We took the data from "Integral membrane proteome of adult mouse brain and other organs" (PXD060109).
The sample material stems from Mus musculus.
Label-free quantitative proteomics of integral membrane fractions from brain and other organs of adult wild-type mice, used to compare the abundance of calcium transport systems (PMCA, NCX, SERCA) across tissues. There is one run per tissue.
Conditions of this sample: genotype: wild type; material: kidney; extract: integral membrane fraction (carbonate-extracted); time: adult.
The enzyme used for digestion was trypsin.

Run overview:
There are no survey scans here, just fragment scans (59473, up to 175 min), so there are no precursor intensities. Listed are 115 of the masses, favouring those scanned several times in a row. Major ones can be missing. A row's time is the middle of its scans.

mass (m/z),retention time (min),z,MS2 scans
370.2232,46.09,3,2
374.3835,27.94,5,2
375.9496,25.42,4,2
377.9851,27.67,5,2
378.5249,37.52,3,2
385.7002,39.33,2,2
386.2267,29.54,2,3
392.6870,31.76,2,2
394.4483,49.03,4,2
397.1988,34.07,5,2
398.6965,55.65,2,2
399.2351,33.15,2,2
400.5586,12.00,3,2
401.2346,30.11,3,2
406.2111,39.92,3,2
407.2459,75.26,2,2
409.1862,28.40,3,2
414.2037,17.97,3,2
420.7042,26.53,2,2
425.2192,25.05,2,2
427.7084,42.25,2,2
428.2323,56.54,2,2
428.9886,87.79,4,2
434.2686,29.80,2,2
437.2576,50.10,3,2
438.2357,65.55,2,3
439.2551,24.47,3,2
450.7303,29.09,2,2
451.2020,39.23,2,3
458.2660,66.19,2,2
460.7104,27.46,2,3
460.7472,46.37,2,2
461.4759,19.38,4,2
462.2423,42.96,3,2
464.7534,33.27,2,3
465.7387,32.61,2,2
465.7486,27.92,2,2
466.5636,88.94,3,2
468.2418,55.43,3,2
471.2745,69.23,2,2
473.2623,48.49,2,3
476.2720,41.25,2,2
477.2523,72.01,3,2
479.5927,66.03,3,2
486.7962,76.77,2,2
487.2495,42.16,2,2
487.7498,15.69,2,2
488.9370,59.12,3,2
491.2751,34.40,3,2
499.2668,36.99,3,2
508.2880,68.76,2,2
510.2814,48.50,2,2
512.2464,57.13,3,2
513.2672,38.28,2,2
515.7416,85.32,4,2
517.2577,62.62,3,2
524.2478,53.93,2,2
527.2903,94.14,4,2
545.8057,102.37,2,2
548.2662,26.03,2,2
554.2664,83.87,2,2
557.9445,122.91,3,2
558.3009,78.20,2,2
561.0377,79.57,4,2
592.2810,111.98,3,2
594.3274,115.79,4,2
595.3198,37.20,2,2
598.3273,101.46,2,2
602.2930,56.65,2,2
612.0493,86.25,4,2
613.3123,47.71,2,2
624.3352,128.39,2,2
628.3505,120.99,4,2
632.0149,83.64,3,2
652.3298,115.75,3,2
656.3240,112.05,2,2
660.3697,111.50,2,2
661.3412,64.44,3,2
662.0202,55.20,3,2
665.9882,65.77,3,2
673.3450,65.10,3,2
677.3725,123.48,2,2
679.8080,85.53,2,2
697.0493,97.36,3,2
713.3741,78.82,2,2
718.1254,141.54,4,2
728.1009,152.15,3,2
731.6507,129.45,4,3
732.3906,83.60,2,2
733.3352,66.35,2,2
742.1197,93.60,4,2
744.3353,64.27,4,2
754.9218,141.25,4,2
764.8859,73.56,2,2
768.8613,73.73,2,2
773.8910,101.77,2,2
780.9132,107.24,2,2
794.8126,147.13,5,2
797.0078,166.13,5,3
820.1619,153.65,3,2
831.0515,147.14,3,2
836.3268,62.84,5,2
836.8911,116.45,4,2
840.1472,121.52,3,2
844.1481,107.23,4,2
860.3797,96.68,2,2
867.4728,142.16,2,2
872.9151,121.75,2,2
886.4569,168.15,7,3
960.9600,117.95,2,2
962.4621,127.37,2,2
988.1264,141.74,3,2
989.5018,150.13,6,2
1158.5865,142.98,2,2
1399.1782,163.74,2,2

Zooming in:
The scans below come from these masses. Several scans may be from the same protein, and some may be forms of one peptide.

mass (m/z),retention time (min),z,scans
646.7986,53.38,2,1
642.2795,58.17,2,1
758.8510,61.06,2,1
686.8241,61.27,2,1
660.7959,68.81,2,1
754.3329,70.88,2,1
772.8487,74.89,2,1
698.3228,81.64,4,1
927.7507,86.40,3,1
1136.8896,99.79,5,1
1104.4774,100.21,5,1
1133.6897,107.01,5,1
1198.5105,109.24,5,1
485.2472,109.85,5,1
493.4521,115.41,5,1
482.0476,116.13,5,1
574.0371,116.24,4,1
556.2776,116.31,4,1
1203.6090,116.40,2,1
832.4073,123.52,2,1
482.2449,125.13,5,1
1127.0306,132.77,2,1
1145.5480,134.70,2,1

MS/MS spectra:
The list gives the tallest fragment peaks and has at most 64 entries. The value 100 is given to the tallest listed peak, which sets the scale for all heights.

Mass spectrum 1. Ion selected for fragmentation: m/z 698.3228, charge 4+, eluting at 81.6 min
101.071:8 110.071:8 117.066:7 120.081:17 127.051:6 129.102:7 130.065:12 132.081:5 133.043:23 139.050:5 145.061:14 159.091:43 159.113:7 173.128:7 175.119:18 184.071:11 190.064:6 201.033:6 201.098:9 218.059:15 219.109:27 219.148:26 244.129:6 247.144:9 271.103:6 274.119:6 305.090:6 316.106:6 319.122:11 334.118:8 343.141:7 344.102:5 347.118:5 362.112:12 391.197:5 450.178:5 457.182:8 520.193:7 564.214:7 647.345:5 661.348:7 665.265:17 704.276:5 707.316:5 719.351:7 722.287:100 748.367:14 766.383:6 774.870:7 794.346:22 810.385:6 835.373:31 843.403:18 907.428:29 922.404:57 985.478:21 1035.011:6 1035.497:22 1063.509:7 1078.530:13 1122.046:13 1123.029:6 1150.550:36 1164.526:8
Fragment ions:
175.119 → y1
450.178 → y3
564.214 → y4
665.265 → y5
722.287 → y6
835.373 → y7
922.404 → y8
1035.497 → y9
1164.526 → y10
774.870 → y14^2
843.403 → y15^2
985.478 → y18^2
1078.530 → y20^2
719.351 → y20^3
1122.046 → y21^2
748.367 → y21^3
810.385 → y22^3
145.061 → b2
362.112 → b4
1035.011 → b20^2
1063.509 → b21^2
704.276 → y6-H2O
127.051 → b2-H2O
184.071 → b3-H2O
344.102 → b4-H2O
117.066 → a2
334.118 → a4
190.064 → int. GC(cam)-CO
218.059 → int. GC(cam)
244.129 → int. SVG
274.119 → int. WS
305.090 → int. SGC(cam)
319.122 → int. C(cam)W-CO
347.118 → int. C(cam)W
101.071 → imm. Q
110.071 → imm. H
133.043 → imm. C(cam)
159.091 → imm. W
Rank 1: GSGC(cam)WSSVGNIHAGKQELSIGTNC(cam)DR, probability 0.99
Protein: Meprin A subunit beta (Mep1b, Q61847)
Likely co-fragmented peptide: FVSGVLSDQMSAR (2+, m/z 698.85): b2 247.144, b4 391.197, y6 707.316, y7 794.346, y8 907.428, y11 1150.550

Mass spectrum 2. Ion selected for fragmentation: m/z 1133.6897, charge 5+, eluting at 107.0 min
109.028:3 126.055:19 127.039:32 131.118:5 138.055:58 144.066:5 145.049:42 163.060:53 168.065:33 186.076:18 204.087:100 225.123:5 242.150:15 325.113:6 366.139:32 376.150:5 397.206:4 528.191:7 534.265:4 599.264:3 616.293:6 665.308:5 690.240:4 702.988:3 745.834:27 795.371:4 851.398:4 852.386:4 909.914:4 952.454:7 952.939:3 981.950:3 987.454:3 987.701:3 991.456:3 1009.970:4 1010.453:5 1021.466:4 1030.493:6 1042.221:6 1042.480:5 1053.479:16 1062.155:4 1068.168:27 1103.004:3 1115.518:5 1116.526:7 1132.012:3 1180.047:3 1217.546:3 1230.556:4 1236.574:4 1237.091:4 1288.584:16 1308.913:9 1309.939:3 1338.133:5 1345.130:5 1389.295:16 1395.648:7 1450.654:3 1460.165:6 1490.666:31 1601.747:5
Fragment ions: no assignments
Rank 1: unidentified

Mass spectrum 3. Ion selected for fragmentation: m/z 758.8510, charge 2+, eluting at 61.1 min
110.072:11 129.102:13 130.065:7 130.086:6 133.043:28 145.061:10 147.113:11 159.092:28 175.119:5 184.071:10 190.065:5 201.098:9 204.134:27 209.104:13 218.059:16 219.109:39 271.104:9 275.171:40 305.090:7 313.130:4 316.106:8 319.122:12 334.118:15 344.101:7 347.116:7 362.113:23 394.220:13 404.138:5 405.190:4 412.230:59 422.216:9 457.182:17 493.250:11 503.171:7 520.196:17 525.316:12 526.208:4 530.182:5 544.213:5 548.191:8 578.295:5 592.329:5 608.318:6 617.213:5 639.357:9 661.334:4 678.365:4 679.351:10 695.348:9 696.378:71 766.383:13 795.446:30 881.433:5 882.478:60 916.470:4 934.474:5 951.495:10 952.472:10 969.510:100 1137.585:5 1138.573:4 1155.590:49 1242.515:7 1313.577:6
Fragment ions:
147.113 → y1
204.134 → y2
275.171 → y3
412.230 → y4
525.316 → y5
639.357 → y6
696.378 → y7
795.446 → y8
882.478 → y9
969.510 → y10
1155.590 → y11
578.295 → y11^2
145.061 → b2
362.113 → b4
548.191 → b5
1313.577 → b13
129.102 → y1-H2O
130.086 → y1-NH3
394.220 → y4-H2O
679.351 → y7-NH3
951.495 → y10-H2O
1137.585 → y11-H2O
1138.573 → y11-NH3
184.071 → b3-H2O
344.101 → b4-H2O
530.182 → b5-H2O
617.213 → b6-H2O
334.118 → a4
520.196 → a5
190.065 → int. GC(cam)-CO
209.104 → int. HA
218.059 → int. GC(cam)
305.090 → int. SGC(cam)
319.122 → int. C(cam)W-CO
347.116 → int. C(cam)W
404.138 → int. GC(cam)W
422.216 → int. GNIH
110.072 → imm. H
133.043 → imm. C(cam)
159.092 → imm. W
Rank 1: GSGC(cam)WSSVGNIHAGK, probability 0.99
Protein: Meprin A subunit beta (Mep1b, Q61847)

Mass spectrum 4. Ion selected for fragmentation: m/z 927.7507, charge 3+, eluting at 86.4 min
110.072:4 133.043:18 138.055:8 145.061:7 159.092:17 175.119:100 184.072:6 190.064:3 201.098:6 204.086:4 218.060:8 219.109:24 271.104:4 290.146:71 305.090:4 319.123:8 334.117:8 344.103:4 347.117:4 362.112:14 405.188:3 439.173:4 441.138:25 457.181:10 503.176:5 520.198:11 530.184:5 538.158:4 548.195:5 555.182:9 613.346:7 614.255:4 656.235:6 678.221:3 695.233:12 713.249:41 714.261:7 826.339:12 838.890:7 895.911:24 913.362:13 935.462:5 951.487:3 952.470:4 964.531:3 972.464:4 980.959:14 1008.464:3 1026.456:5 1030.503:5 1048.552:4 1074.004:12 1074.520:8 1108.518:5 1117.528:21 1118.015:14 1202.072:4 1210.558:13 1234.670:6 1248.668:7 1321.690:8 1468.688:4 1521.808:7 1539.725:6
Relative to scan 1, this peptide measures about 9.03 Da lighter. Recurring here: that scan's b2, b4 and y1. Moved by the same mass: that scan's y3 to 441.138, y4 to 555.182, y5 to 656.235, y6 to 713.249, y7 to 826.339.
Fragment ions:
175.119 → y1
290.146 → y2
441.138 → y3
555.182 → y4
656.235 → y5
713.249 → y6
826.339 → y7
913.362 → y8
457.181 → y8^2
1026.456 → y9
1468.688 → y13
1539.725 → y14
838.890 → y15^2
980.959 → y18^2
1030.503 → y19^2
1074.004 → y20^2
1117.528 → y21^2
1210.558 → y22^2
145.061 → b2
362.112 → b4
548.195 → b5
538.158 → y4-NH3
695.233 → y6-H2O
972.464 → y18-NH3^2
1108.518 → y21-H2O^2
1202.072 → y22-NH3^2
184.072 → b3-H2O
344.103 → b4-H2O
530.184 → b5-H2O
334.117 → a4
520.198 → a5
190.064 → int. GC(cam)-CO
218.060 → int. GC(cam)
305.090 → int. SGC(cam)
319.123 → int. C(cam)W-CO
347.117 → int. C(cam)W
110.072 → imm. H
133.043 → imm. C(cam)
159.092 → imm. W
Rank 1: GSGC(cam)WSSVGNIHAGKQELSIGTNC(triox)DR, probability 0.90
Protein: Meprin A subunit beta (Mep1b, Q61847)

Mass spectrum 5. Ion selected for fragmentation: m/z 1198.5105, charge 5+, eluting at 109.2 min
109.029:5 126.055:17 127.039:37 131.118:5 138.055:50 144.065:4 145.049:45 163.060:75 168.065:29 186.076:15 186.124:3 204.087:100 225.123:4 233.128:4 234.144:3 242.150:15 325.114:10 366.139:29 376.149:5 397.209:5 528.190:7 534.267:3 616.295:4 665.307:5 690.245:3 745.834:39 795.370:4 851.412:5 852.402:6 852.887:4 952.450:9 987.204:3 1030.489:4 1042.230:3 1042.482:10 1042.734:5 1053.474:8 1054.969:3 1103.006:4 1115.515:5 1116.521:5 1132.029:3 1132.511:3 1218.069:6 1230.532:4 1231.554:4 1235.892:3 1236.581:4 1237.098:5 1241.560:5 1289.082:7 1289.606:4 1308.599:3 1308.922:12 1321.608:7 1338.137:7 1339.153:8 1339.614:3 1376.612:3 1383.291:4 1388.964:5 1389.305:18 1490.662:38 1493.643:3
Fragment ions: no assignments
Rank 1: unidentified

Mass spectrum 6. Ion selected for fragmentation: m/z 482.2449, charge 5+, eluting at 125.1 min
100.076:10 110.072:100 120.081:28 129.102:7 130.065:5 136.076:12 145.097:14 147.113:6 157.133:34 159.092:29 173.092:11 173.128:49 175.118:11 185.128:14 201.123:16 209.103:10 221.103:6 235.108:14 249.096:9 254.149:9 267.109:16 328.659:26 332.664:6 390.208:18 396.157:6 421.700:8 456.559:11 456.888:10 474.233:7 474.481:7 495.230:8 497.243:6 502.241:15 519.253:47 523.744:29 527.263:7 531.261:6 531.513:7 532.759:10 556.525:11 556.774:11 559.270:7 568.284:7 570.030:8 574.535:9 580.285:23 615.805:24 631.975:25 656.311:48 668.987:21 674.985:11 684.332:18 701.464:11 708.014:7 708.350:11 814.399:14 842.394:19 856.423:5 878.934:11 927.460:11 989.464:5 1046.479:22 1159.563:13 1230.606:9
Fragment ions:
175.118 → y1
390.208 → y3
519.253 → y4
656.311 → y5
328.659 → y5^2
842.394 → y6
421.700 → y6^2
989.464 → y7
495.230 → y7^2
1046.479 → y8
523.744 → y8^2
1159.563 → y9
580.285 → y9^2
1230.606 → y10
615.805 → y10^2
684.332 → y11^2
456.559 → y11^3
814.399 → y13^2
878.934 → y14^2
631.975 → y15^3
674.985 → y16^3
708.014 → y17^3
185.128 → b2
927.460 → b8
157.133 → a2
145.097 → int. AT-CO
173.092 → int. AT
173.128 → int. TV-CO
201.123 → int. TV
209.103 → int. HA
267.109 → int. Q(deam)H
527.263 → int. HEFL
110.072 → imm. H
120.081 → imm. F
159.092 → imm. W
708.350 → y17^3 13C
Rank 1: IATVQ(deam)HEFLHALGFWHEQSR, probability 0.95
Protein: Meprin A subunit beta (Mep1b, Q61847)

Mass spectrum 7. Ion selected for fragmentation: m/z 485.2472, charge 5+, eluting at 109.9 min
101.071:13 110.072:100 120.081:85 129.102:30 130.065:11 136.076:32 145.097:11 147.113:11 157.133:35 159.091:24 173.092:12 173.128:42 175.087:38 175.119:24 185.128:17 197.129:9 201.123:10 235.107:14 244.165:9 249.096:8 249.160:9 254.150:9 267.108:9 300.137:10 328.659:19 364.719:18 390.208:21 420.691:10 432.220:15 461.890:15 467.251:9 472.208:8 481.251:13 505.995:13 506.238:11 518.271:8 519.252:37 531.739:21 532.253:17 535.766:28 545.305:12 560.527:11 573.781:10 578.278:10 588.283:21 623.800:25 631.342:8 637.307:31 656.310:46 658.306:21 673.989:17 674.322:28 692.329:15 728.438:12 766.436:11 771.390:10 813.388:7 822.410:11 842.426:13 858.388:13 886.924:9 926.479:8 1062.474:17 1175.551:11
Compared with scan 6, the neutral mass is about 15.01 Da heavier. Recurring here: that scan's b2, y1, y3, y4, y5 and y5^2.
Fragment ions:
175.119 → y1
390.208 → y3
519.252 → y4
656.310 → y5
328.659 → y5^2
858.388 → y6
1062.474 → y8
531.739 → y8^2
1175.551 → y9
588.283 → y9^2
623.800 → y10^2
692.329 → y11^2
461.890 → y11^3
822.410 → y13^2
886.924 → y14^2
637.307 → y15^3
185.128 → b2
926.479 → b8
420.691 → y6-H2O^2
157.133 → a2
145.097 → int. AT-CO
173.092 → int. AT
173.128 → int. TV-CO
201.123 → int. TV
249.096 → int. HE-H2O
267.108 → int. HE
101.071 → imm. Q
110.072 → imm. H
120.081 → imm. F
159.091 → imm. W
Rank 1: IATVQHEFLHALGFW(ox)HEQSR, probability 0.90
Protein: Meprin A subunit beta (Mep1b, Q61847)

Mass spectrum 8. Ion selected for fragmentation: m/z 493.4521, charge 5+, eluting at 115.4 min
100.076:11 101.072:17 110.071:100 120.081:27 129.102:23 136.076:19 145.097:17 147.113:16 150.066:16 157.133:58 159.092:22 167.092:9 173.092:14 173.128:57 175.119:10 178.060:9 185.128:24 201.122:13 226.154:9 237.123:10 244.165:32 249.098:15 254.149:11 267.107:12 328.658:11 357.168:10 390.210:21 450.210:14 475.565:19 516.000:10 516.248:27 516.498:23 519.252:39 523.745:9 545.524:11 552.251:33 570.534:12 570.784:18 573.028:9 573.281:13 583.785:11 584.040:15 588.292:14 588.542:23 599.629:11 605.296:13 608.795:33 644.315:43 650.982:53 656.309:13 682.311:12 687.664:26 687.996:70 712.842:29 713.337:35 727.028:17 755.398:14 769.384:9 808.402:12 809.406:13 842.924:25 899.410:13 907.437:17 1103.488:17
Compared with scan 7, the neutral mass is about 41.02 Da heavier. Shared peaks include scan 7's b2, y1, y3 and y4. Shifted by that mass, divided by the ion's charge: scan 7's y6 to 899.410, y8 to 1103.488, y8^2 to 552.251, y9^2 to 608.795, y10^2 to 644.315.
Fragment ions:
175.119 → y1
390.210 → y3
519.252 → y4
713.337 → y5
357.168 → y5^2
899.410 → y6
450.210 → y6^2
523.745 → y7^2
1103.488 → y8
552.251 → y8^2
608.795 → y9^2
644.315 → y10^2
712.842 → y11^2
475.565 → y11^3
769.384 → y12^2
842.924 → y13^2
907.437 → y14^2
605.296 → y14^3
650.982 → y15^3
185.128 → b2
157.133 → a2
145.097 → int. AT-CO
173.092 → int. AT
173.128 → int. TV-CO
201.122 → int. TV
249.098 → int. HE-H2O
267.107 → int. HE
101.072 → imm. Q
110.071 → imm. H
120.081 → imm. F
159.092 → imm. W
Rank 1: IATVQHEFLHALGFWH(cam)EQSR, probability 0.70; else other, probability 0.30
Protein: Meprin A subunit beta (Mep1b, Q61847), if the peptide is right

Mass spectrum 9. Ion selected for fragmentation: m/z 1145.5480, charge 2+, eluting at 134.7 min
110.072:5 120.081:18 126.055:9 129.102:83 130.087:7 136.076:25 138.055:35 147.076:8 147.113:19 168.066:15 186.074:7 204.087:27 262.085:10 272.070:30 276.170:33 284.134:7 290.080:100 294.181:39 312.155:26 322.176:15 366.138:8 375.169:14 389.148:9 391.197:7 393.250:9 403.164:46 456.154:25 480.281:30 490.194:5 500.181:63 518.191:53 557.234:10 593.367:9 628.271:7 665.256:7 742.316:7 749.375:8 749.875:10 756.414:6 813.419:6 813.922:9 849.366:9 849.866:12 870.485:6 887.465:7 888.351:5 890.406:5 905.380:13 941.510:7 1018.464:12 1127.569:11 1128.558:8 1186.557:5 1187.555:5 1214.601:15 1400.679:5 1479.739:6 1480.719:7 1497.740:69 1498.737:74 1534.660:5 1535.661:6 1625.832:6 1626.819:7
Fragment ions:
147.113 → y1
294.181 → y2
393.250 → y3
480.281 → y4
593.367 → y5
941.510 → y8
1127.569 → y10
1214.601 → y11
1400.679 → y12
1497.740 → y13
749.375 → y13^2
1625.832 → y14
813.419 → y14^2
290.080 → b2
403.164 → b3
518.191 → b4
665.256 → b5
890.406 → b7
1534.660 → b13
849.366 → b14^2
129.102 → y1-H2O
130.087 → y1-NH3
276.170 → y2-H2O
1480.719 → y13-NH3
272.070 → b2-H2O
500.181 → b4-H2O
262.085 → a2
375.169 → a3
490.194 → a4
389.148 → int. C(cam)ID
391.197 → int. DFK
557.234 → int. PWSGE
628.271 → int. PWSGEA
120.081 → imm. F
136.076 → imm. Y
749.875 → y13^2 13C
813.922 → y14^2 13C
849.866 → b14^2 13C
1498.737 → y13 13C
1535.661 → b13 13C
Rank 1: (fo)-TC(cam)IDFKPWSGEANYISVFK, probability 0.90
Protein: Meprin A subunit beta (Mep1b, Q61847)

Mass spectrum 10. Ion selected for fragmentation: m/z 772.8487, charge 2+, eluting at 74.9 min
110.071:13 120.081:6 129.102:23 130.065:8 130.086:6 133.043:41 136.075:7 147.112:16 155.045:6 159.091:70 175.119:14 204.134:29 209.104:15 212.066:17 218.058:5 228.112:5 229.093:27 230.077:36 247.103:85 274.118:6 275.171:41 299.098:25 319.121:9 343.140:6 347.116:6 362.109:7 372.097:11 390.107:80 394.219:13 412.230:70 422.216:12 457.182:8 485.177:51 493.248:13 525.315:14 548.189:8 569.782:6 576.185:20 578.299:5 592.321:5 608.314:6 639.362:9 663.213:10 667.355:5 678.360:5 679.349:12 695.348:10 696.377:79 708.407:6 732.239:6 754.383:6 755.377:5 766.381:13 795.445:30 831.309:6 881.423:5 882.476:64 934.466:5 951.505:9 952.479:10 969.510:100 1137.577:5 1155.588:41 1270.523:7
Compared with scan 3, the neutral mass is about 28.00 Da heavier. Shared peaks include that scan's y5, y6, y7, y8, y9, y10, y11 and y11^2. Moved by the same mass: scan 3's b4 to 390.107, b5 to 576.185.
Fragment ions:
147.112 → y1
204.134 → y2
275.171 → y3
412.230 → y4
525.315 → y5
639.362 → y6
696.377 → y7
795.445 → y8
882.476 → y9
969.510 → y10
1155.588 → y11
578.299 → y11^2
230.077 → b3
390.107 → b4
576.185 → b5
663.213 → b6
1270.523 → b12
129.102 → y1-H2O
130.086 → y1-NH3
394.219 → y4-H2O
679.349 → y7-NH3
951.505 → y10-H2O
952.479 → y10-NH3
1137.577 → y11-H2O
569.782 → y11-NH3^2
155.045 → b2-H2O
212.066 → b3-H2O
372.097 → b4-H2O
732.239 → b7-H2O
831.309 → b8-H2O
362.109 → a4
548.189 → a5
209.104 → int. HA
218.058 → int. GC(cam)
274.118 → int. WS
319.121 → int. C(cam)W-CO
347.116 → int. C(cam)W
422.216 → int. GNIH
110.071 → imm. H
133.043 → imm. C(cam)
159.091 → imm. W
Rank 1: (fo)-GSGC(cam)WSSVGNIHAGK, probability 0.90
Protein: Meprin A subunit beta (Mep1b, Q61847)

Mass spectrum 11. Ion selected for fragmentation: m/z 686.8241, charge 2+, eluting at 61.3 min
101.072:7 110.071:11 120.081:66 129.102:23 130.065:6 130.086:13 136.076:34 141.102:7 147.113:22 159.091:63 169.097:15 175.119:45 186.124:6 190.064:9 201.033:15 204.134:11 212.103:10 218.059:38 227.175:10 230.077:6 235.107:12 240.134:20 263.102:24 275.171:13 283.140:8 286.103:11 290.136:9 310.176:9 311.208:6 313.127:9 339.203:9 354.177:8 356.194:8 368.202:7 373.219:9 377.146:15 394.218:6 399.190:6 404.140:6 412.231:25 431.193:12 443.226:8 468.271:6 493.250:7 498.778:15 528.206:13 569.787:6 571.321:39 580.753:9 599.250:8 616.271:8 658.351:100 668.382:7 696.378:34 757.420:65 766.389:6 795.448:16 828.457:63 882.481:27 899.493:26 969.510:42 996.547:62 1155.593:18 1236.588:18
Compared with scan 3, this peptide measures about 144.05 Da lighter. Recurring here: that scan's y2, y3, y4, y7, y8, y9, y10 and y11. Moved by the same mass: scan 3's b4 to 218.059 (b2 here), b5 to 404.140 (b3 here).
Fragment ions:
147.113 → y1
204.134 → y2
275.171 → y3
412.231 → y4
696.378 → y7
795.448 → y8
882.481 → y9
969.510 → y10
1155.593 → y11
218.059 → b2
404.140 → b3
129.102 → y1-H2O
130.086 → y1-NH3
186.124 → y2-H2O
394.218 → y4-H2O
569.787 → y11-NH3^2
190.064 → a2
110.071 → imm. H
159.091 → imm. W
Rank 1: GC(cam)WSSVGNIHAGK, probability 0.99
Protein: Meprin A subunit beta (Mep1b, Q61847)

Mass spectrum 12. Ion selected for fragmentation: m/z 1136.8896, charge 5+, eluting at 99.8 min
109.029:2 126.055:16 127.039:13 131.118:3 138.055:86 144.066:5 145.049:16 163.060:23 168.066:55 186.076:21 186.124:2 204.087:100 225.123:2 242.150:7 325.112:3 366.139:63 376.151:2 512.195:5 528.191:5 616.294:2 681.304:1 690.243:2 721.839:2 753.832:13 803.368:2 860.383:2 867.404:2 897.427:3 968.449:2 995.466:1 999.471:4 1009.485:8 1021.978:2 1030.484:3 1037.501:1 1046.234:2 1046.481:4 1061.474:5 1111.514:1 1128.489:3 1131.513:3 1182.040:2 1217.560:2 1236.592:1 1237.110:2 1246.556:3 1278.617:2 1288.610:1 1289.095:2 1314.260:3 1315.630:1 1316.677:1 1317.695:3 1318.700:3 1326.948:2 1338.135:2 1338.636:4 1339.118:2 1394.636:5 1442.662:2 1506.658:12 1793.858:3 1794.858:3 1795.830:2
Fragment ions: no assignments
Rank 1: unassigned

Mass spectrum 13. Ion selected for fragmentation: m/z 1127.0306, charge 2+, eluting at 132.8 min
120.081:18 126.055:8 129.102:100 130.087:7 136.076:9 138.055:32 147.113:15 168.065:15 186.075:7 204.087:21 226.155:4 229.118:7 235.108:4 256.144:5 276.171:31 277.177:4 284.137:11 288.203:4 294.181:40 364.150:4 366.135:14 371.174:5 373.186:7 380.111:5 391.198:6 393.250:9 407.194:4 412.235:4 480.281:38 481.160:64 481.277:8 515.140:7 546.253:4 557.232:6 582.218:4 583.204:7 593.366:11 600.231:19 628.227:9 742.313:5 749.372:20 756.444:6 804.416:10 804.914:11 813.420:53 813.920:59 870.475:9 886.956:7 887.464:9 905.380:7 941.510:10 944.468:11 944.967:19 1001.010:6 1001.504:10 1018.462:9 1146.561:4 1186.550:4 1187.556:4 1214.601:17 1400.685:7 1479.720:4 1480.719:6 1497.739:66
Against scan 9, the neutral mass is about 37.03 Da lighter. Recurring here: that scan's y4, y5, y8, y11, y12, y13, y13^2 and y14^2. Moved by the same mass: that scan's b3 to 366.135, b4 to 481.160, b5 to 628.227.
Fragment ions:
147.113 → y1
294.181 → y2
393.250 → y3
480.281 → y4
593.366 → y5
870.475 → y7
941.510 → y8
1214.601 → y11
1400.685 → y12
1497.739 → y13
749.372 → y13^2
813.420 → y14^2
886.956 → y15^2
944.468 → y16^2
1001.010 → y17^2
366.135 → b3
481.160 → b4
628.227 → b5
129.102 → y1-H2O
130.087 → y1-NH3
276.171 → y2-H2O
1479.720 → y13-H2O
1480.719 → y13-NH3
804.416 → y14-H2O^2
804.914 → y14-NH3^2
600.231 → a5
226.155 → int. KP
229.118 → int. ID
371.174 → int. PWS
380.111 → int. C(triox)ID
391.198 → int. DFK
412.235 → int. KPW
557.232 → int. PWSGE
120.081 → imm. F
136.076 → imm. Y
813.920 → y14^2 13C
887.464 → y15^2 13C
944.967 → y16^2 13C
1001.504 → y17^2 13C
Rank 1: TC(triox)IDFKPWSGEANYISVFK, probability 0.90
Protein: Meprin A subunit beta (Mep1b, Q61847)

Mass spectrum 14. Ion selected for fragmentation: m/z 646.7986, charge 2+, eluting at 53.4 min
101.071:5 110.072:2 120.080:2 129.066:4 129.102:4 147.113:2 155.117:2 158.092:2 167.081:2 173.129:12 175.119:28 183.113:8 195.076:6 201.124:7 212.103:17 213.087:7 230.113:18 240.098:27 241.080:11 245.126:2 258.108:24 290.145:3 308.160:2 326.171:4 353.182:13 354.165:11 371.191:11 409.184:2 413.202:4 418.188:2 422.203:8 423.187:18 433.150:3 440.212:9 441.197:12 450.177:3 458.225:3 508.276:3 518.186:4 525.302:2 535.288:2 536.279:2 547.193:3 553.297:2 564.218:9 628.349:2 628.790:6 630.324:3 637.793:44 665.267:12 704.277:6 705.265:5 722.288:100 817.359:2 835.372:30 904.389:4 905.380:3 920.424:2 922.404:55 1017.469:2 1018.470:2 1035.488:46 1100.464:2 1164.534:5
Compared with scan 1, the neutral mass is about 1497.68 Da lighter. Recurring here: scan 1's y3, y4, y5, y6, y7, y8, y9 and y10.
Fragment ions:
175.119 → y1
290.145 → y2
450.177 → y3
564.218 → y4
665.267 → y5
722.288 → y6
835.372 → y7
418.188 → y7^2
922.404 → y8
1035.488 → y9
1164.534 → y10
258.108 → b2
371.191 → b3
458.225 → b4
158.092 → y1-NH3
433.150 → y3-NH3
547.193 → y4-NH3
704.277 → y6-H2O
705.265 → y6-NH3
817.359 → y7-H2O
409.184 → y7-H2O^2
904.389 → y8-H2O
905.380 → y8-NH3
1017.469 → y9-H2O
1018.470 → y9-NH3
240.098 → b2-H2O
241.080 → b2-NH3
353.182 → b3-H2O
354.165 → b3-NH3
440.212 → b4-H2O
441.197 → b4-NH3
553.297 → b5-H2O
1100.464 → b10-H2O
101.071 → a1
230.113 → a2
637.793 → precursor-H2O^2
173.129 → int. LS-CO
183.113 → int. LS-H2O
201.124 → int. LS
Rank 1: QELSIGTNC(cam)DR, probability 0.99
Protein: Meprin A subunit beta (Mep1b, Q61847)

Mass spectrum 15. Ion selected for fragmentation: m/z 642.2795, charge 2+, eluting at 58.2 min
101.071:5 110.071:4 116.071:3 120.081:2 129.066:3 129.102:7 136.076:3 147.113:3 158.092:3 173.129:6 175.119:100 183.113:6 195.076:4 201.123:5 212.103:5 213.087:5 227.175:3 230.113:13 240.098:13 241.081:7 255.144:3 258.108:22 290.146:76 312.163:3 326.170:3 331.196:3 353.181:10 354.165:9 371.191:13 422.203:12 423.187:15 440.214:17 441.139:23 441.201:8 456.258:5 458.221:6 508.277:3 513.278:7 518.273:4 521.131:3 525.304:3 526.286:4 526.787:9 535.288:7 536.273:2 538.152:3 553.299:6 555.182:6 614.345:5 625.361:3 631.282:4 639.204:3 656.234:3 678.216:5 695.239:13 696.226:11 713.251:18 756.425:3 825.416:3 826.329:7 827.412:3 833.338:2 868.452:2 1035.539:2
Against scan 14, the neutral mass is about 9.04 Da lighter. Shared peaks include scan 14's b2, b3, b4, y1 and y2. Moved by the same mass: scan 14's y3 to 441.139, y4 to 555.182, y5 to 656.234, y6 to 713.251, y7 to 826.329.
Fragment ions:
175.119 → y1
290.146 → y2
441.139 → y3
555.182 → y4
656.234 → y5
713.251 → y6
826.329 → y7
258.108 → b2
371.191 → b3
458.221 → b4
158.092 → y1-NH3
538.152 → y4-NH3
639.204 → y5-NH3
695.239 → y6-H2O
696.226 → y6-NH3
240.098 → b2-H2O
241.081 → b2-NH3
353.181 → b3-H2O
354.165 → b3-NH3
440.214 → b4-H2O
441.201 → b4-NH3
553.299 → b5-H2O
825.416 → b8-H2O
101.071 → a1
230.113 → a2
173.129 → int. LS-CO
183.113 → int. LS-H2O
201.123 → int. LS
Rank 1: QELSIGTNC(triox)DR, probability 0.90
Protein: Meprin A subunit beta (Mep1b, Q61847)

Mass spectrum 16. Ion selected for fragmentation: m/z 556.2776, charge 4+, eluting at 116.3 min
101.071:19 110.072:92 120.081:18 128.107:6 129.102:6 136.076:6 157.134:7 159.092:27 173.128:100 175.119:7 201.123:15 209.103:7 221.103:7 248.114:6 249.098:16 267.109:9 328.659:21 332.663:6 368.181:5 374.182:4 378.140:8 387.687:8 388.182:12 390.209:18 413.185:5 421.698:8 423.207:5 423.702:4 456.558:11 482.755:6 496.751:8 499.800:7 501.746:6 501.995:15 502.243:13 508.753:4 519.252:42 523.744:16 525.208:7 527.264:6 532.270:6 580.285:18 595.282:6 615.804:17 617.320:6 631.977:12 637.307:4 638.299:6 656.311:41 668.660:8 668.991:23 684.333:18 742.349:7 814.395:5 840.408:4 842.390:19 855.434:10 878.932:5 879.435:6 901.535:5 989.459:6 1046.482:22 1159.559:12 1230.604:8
Against scan 6, this peptide measures about 185.11 Da lighter. The peaks in common include that scan's y9, y9^2, y10, y10^2, y11^2, y11^3, y14^2 and y15^3. Moved by the same mass: scan 6's b8 to 742.349 (b6 here).
Fragment ions:
175.119 → y1
390.209 → y3
519.252 → y4
656.311 → y5
328.659 → y5^2
842.390 → y6
421.698 → y6^2
989.459 → y7
1046.482 → y8
523.744 → y8^2
1159.559 → y9
580.285 → y9^2
1230.604 → y10
615.804 → y10^2
684.333 → y11^2
456.558 → y11^3
878.932 → y14^2
631.977 → y15^3
201.123 → b2
595.282 → b5
742.349 → b6
855.434 → b7
496.751 → b8^2
532.270 → b9^2
617.320 → b11^2
638.299 → y5-H2O
413.185 → y6-NH3^2
173.128 → a2
209.103 → int. HA
249.098 → int. HE-H2O
267.109 → int. HE
527.264 → int. HEFL
101.071 → imm. Q
110.072 → imm. H
120.081 → imm. F
159.092 → imm. W
879.435 → y14^2 13C
Rank 1: TVQHEFLHALGFWHEQSR, probability 0.99
Protein: Meprin A subunit beta (Mep1b, Q61847)

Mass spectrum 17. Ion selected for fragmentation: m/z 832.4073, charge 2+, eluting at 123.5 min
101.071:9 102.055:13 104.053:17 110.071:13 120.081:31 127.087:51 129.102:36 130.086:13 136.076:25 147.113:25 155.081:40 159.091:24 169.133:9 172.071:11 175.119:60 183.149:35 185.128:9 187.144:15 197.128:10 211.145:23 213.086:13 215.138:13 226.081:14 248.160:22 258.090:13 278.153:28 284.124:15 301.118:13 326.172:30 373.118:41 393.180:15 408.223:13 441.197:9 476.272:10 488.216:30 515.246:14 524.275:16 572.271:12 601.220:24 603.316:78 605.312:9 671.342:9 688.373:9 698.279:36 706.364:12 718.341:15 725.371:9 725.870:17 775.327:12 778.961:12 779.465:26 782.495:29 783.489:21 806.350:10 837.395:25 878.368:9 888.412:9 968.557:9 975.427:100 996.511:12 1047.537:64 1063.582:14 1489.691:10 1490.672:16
Fragment ions: no assignments
Rank 1: no peptide assigned

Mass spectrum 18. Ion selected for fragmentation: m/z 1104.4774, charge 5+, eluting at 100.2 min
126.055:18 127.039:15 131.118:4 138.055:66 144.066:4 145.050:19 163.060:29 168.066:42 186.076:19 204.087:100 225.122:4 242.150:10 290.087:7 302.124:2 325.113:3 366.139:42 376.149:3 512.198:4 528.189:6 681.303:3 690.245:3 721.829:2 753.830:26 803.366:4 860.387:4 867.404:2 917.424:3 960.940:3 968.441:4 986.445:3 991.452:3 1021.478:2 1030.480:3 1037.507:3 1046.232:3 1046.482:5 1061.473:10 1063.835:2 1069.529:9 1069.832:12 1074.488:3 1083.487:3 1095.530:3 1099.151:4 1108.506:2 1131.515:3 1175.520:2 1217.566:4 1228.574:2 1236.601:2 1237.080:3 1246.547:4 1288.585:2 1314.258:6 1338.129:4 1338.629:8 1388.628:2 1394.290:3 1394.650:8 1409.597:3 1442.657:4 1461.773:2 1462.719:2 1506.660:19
Fragment ions: no assignments
Rank 1: unassigned

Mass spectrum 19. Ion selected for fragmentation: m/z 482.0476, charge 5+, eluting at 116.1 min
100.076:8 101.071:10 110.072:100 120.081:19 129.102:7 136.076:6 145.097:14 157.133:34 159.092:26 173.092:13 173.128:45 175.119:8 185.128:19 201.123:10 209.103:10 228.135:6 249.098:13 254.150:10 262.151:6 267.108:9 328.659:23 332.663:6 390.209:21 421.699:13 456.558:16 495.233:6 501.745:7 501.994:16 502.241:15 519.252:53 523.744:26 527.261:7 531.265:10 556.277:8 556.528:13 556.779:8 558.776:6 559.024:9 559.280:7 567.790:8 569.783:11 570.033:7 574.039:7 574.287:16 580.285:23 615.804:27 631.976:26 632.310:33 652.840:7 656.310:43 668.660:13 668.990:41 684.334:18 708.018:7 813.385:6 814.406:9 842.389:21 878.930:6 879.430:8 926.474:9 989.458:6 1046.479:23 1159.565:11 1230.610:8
Relative to scan 6, the neutral mass is about 0.99 Da lighter. Recurring here: scan 6's y9^2, y10, y10^2, y11^2, y11^3, y13^2, y14^2 and y15^3. Shifted by that mass: that scan's b8 to 926.474.
Fragment ions:
175.119 → y1
262.151 → y2
390.209 → y3
519.252 → y4
656.310 → y5
328.659 → y5^2
842.389 → y6
421.699 → y6^2
989.458 → y7
495.233 → y7^2
1046.479 → y8
523.744 → y8^2
1159.565 → y9
580.285 → y9^2
1230.610 → y10
615.804 → y10^2
684.334 → y11^2
456.558 → y11^3
814.406 → y13^2
878.930 → y14^2
631.976 → y15^3
185.128 → b2
926.474 → b8
157.133 → a2
145.097 → int. AT-CO
173.092 → int. AT
173.128 → int. TV-CO
201.123 → int. TV
209.103 → int. HA
228.135 → int. VQ
249.098 → int. HE-H2O
267.108 → int. HE
527.261 → int. HEFL
101.071 → imm. Q
110.072 → imm. H
120.081 → imm. F
159.092 → imm. W
632.310 → y15^3 13C
879.430 → y14^2 13C
Rank 1: IATVQHEFLHALGFWHEQSR, probability 0.99
Protein: Meprin A subunit beta (Mep1b, Q61847)

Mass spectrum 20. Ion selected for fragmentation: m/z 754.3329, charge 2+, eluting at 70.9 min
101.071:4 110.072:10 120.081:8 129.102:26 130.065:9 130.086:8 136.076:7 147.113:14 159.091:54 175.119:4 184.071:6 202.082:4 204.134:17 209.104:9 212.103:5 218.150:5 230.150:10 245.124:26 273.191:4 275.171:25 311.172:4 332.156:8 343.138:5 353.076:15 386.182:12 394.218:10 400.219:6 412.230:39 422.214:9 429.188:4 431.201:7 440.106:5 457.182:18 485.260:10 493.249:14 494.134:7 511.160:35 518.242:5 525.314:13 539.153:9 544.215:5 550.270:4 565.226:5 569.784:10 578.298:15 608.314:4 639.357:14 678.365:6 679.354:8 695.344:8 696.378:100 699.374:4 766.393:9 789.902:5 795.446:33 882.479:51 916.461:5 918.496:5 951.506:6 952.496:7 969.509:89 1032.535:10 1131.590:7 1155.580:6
Relative to scan 3, this peptide measures about 9.04 Da lighter. Shared peaks include scan 3's y5, y6, y7, y8, y9, y10, y11 and y11^2. Shifted by that mass: that scan's b4 to 353.076, b5 to 539.153.
Fragment ions:
147.113 → y1
204.134 → y2
275.171 → y3
412.230 → y4
525.314 → y5
639.357 → y6
696.378 → y7
795.446 → y8
882.479 → y9
969.509 → y10
485.260 → y10^2
1155.580 → y11
578.298 → y11^2
202.082 → b3
353.076 → b4
539.153 → b5
129.102 → y1-H2O
130.086 → y1-NH3
394.218 → y4-H2O
679.354 → y7-NH3
951.506 → y10-H2O
569.784 → y11-NH3^2
184.071 → b3-H2O
511.160 → a5
209.104 → int. HA
422.214 → int. GNIH
110.072 → imm. H
159.091 → imm. W
Rank 1: GSGC(triox)WSSVGNIHAGK, probability 0.90
Protein: Meprin A subunit beta (Mep1b, Q61847)

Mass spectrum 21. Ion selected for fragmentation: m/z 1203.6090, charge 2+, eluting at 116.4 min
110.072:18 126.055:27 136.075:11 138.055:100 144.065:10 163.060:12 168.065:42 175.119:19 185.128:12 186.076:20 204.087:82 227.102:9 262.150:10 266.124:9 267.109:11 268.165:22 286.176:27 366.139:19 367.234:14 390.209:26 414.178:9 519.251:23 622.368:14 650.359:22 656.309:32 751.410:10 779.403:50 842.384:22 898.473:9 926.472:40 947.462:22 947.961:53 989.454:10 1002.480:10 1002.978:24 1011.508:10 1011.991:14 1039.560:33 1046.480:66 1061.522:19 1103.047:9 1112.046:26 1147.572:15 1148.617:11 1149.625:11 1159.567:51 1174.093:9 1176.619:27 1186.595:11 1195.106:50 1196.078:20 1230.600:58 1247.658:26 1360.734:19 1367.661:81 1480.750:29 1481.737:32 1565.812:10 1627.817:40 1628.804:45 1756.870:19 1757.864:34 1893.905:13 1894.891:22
The same neutral mass as scan 19, in a different charge state and at about the same time. Recurring here: scan 19's y3, y4, y5, y6, y7, y8, y9 and y10.
Fragment ions:
175.119 → y1
262.150 → y2
390.209 → y3
519.251 → y4
656.309 → y5
842.384 → y6
989.454 → y7
1046.480 → y8
1159.567 → y9
1230.600 → y10
1367.661 → y11
1480.750 → y12
1627.817 → y13
1756.870 → y14
1893.905 → y15
947.462 → y15^2
1011.508 → y16^2
185.128 → b2
286.176 → b3
650.359 → b6
779.403 → b7
926.472 → b8
1039.560 → b9
1176.619 → b10
1247.658 → b11
1360.734 → b12
1002.480 → y16-H2O^2
1002.978 → y16-NH3^2
1103.047 → y18-NH3^2
268.165 → b3-H2O
367.234 → b4-H2O
622.368 → a6
751.410 → a7
898.473 → a8
1148.617 → a10
1195.106 → precursor-NH3^2
266.124 → int. QH
267.109 → int. HE
414.178 → int. HEF
110.072 → imm. H
1149.625 → a10 13C
1757.864 → y14 13C
Rank 1: IATVQHEFLHALGFWHEQSR, probability 0.99
Protein: Meprin A subunit beta (Mep1b, Q61847)

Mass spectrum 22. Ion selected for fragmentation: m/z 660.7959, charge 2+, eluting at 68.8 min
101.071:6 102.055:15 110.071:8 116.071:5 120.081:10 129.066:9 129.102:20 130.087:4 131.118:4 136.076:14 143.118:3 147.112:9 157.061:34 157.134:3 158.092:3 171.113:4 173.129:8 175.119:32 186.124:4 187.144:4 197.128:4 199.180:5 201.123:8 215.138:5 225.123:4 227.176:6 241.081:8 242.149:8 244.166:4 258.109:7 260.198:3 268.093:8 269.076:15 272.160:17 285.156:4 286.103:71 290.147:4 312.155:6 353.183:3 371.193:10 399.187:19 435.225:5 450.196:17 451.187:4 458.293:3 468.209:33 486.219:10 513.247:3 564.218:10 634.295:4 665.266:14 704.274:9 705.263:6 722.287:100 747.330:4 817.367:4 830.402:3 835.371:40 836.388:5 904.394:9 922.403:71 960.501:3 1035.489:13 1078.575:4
Against scan 14, this peptide measures about 27.99 Da heavier. The peaks in common include scan 14's y1, y2, y4, y5, y6, y7, y8 and y9. Shifted by that mass: that scan's b2 to 286.103, b3 to 399.187, b4 to 486.219.
Fragment ions:
175.119 → y1
290.147 → y2
564.218 → y4
665.266 → y5
722.287 → y6
835.371 → y7
922.403 → y8
1035.489 → y9
157.061 → b1
286.103 → b2
399.187 → b3
486.219 → b4
158.092 → y1-NH3
704.274 → y6-H2O
705.263 → y6-NH3
817.367 → y7-H2O
904.394 → y8-H2O
268.093 → b2-H2O
269.076 → b2-NH3
468.209 → b4-H2O
129.066 → a1
258.109 → a2
371.193 → a3
143.118 → int. IG-CO
171.113 → int. IG
173.129 → int. LS-CO
201.123 → int. LS
272.160 → int. IGT
101.071 → imm. Q
102.055 → imm. E
Rank 1: (fo)-QELSIGTNC(cam)DR, probability 0.90
Protein: Meprin A subunit beta (Mep1b, Q61847)

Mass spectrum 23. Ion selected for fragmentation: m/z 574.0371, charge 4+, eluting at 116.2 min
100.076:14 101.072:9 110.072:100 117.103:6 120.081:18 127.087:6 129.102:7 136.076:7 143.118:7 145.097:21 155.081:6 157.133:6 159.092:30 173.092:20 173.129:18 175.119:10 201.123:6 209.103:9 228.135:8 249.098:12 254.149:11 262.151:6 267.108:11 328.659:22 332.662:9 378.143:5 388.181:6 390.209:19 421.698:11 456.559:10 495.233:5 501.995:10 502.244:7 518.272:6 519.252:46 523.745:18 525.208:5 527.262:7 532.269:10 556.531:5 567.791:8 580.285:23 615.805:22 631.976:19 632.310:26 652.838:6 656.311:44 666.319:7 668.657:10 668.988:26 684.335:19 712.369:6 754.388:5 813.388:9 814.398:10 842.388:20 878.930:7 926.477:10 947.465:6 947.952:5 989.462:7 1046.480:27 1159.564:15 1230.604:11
Against scan 16, this peptide measures about 71.04 Da heavier. Recurring here: scan 16's y9, y9^2, y10, y10^2, y11^2, y11^3, y14^2 and y15^3. Moved by the same mass, divided by the ion's charge: that scan's b5 to 666.319 (b6 here), b6 to 813.388 (b7 here), b7 to 926.477 (b8 here), b8^2 to 532.269 (b9^2 here), b9^2 to 567.791 (b10^2 here).
Fragment ions:
175.119 → y1
262.151 → y2
390.209 → y3
519.252 → y4
656.311 → y5
328.659 → y5^2
842.388 → y6
421.698 → y6^2
989.462 → y7
495.233 → y7^2
1046.480 → y8
523.745 → y8^2
1159.564 → y9
580.285 → y9^2
1230.604 → y10
615.805 → y10^2
684.335 → y11^2
456.559 → y11^3
878.930 → y14^2
947.465 → y15^2
631.976 → y15^3
173.092 → b2
666.319 → b6
813.388 → b7
926.477 → b8
532.269 → b9^2
567.791 → b10^2
652.838 → b12^2
155.081 → b2-H2O
254.149 → b3-H2O
145.097 → a2
173.129 → int. TV-CO
201.123 → int. TV
209.103 → int. HA
228.135 → int. VQ
249.098 → int. HE-H2O
267.108 → int. HE
527.262 → int. HEFL
101.072 → imm. Q
110.072 → imm. H
120.081 → imm. F
159.092 → imm. W
632.310 → y15^3 13C
Rank 1: ATVQHEFLHALGFWHEQSR, probability 0.99
Protein: Meprin A subunit beta (Mep1b, Q61847)

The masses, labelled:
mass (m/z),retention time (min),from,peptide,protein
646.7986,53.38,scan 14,QELSIGTNC(cam)DR,Mep1b
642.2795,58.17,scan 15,QELSIGTNC(triox)DR,Mep1b
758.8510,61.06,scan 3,GSGC(cam)WSSVGNIHAGK,Mep1b
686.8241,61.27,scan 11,GC(cam)WSSVGNIHAGK,Mep1b
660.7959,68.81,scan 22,(fo)-QELSIGTNC(cam)DR,Mep1b
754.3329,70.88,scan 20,GSGC(triox)WSSVGNIHAGK,Mep1b
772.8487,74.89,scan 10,(fo)-GSGC(cam)WSSVGNIHAGK,Mep1b
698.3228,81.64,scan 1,GSGC(cam)WSSVGNIHAGKQELSIGTNC(cam)DR,Mep1b
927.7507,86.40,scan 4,GSGC(cam)WSSVGNIHAGKQELSIGTNC(triox)DR,Mep1b
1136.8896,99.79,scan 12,unknown,-
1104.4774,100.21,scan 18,unknown,-
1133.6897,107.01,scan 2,unknown,-
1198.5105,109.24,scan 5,unknown,-
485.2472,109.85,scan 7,IATVQHEFLHALGFW(ox)HEQSR,Mep1b
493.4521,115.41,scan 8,IATVQHEFLHALGFWH(cam)EQSR (uncertain),"Mep1b, if the peptide is right"
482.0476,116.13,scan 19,IATVQHEFLHALGFWHEQSR,Mep1b
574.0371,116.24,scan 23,ATVQHEFLHALGFWHEQSR,Mep1b
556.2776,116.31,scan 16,TVQHEFLHALGFWHEQSR,Mep1b
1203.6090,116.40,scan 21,IATVQHEFLHALGFWHEQSR,Mep1b
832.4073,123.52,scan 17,unknown,-
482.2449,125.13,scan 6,IATVQ(deam)HEFLHALGFWHEQSR,Mep1b
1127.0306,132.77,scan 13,TC(triox)IDFKPWSGEANYISVFK,Mep1b
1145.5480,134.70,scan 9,(fo)-TC(cam)IDFKPWSGEANYISVFK,Mep1b

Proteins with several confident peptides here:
- Scans 1, 3, 4, 6, 7, 9, 10, 11, 13, 14, 15, 16, 19, 20, 21, 22 and 23: 8 peptides of Meprin A subunit beta (Mep1b, Q61847). These scans cover residues 103-167 of its 704 residues. Scan 8 may belong here too.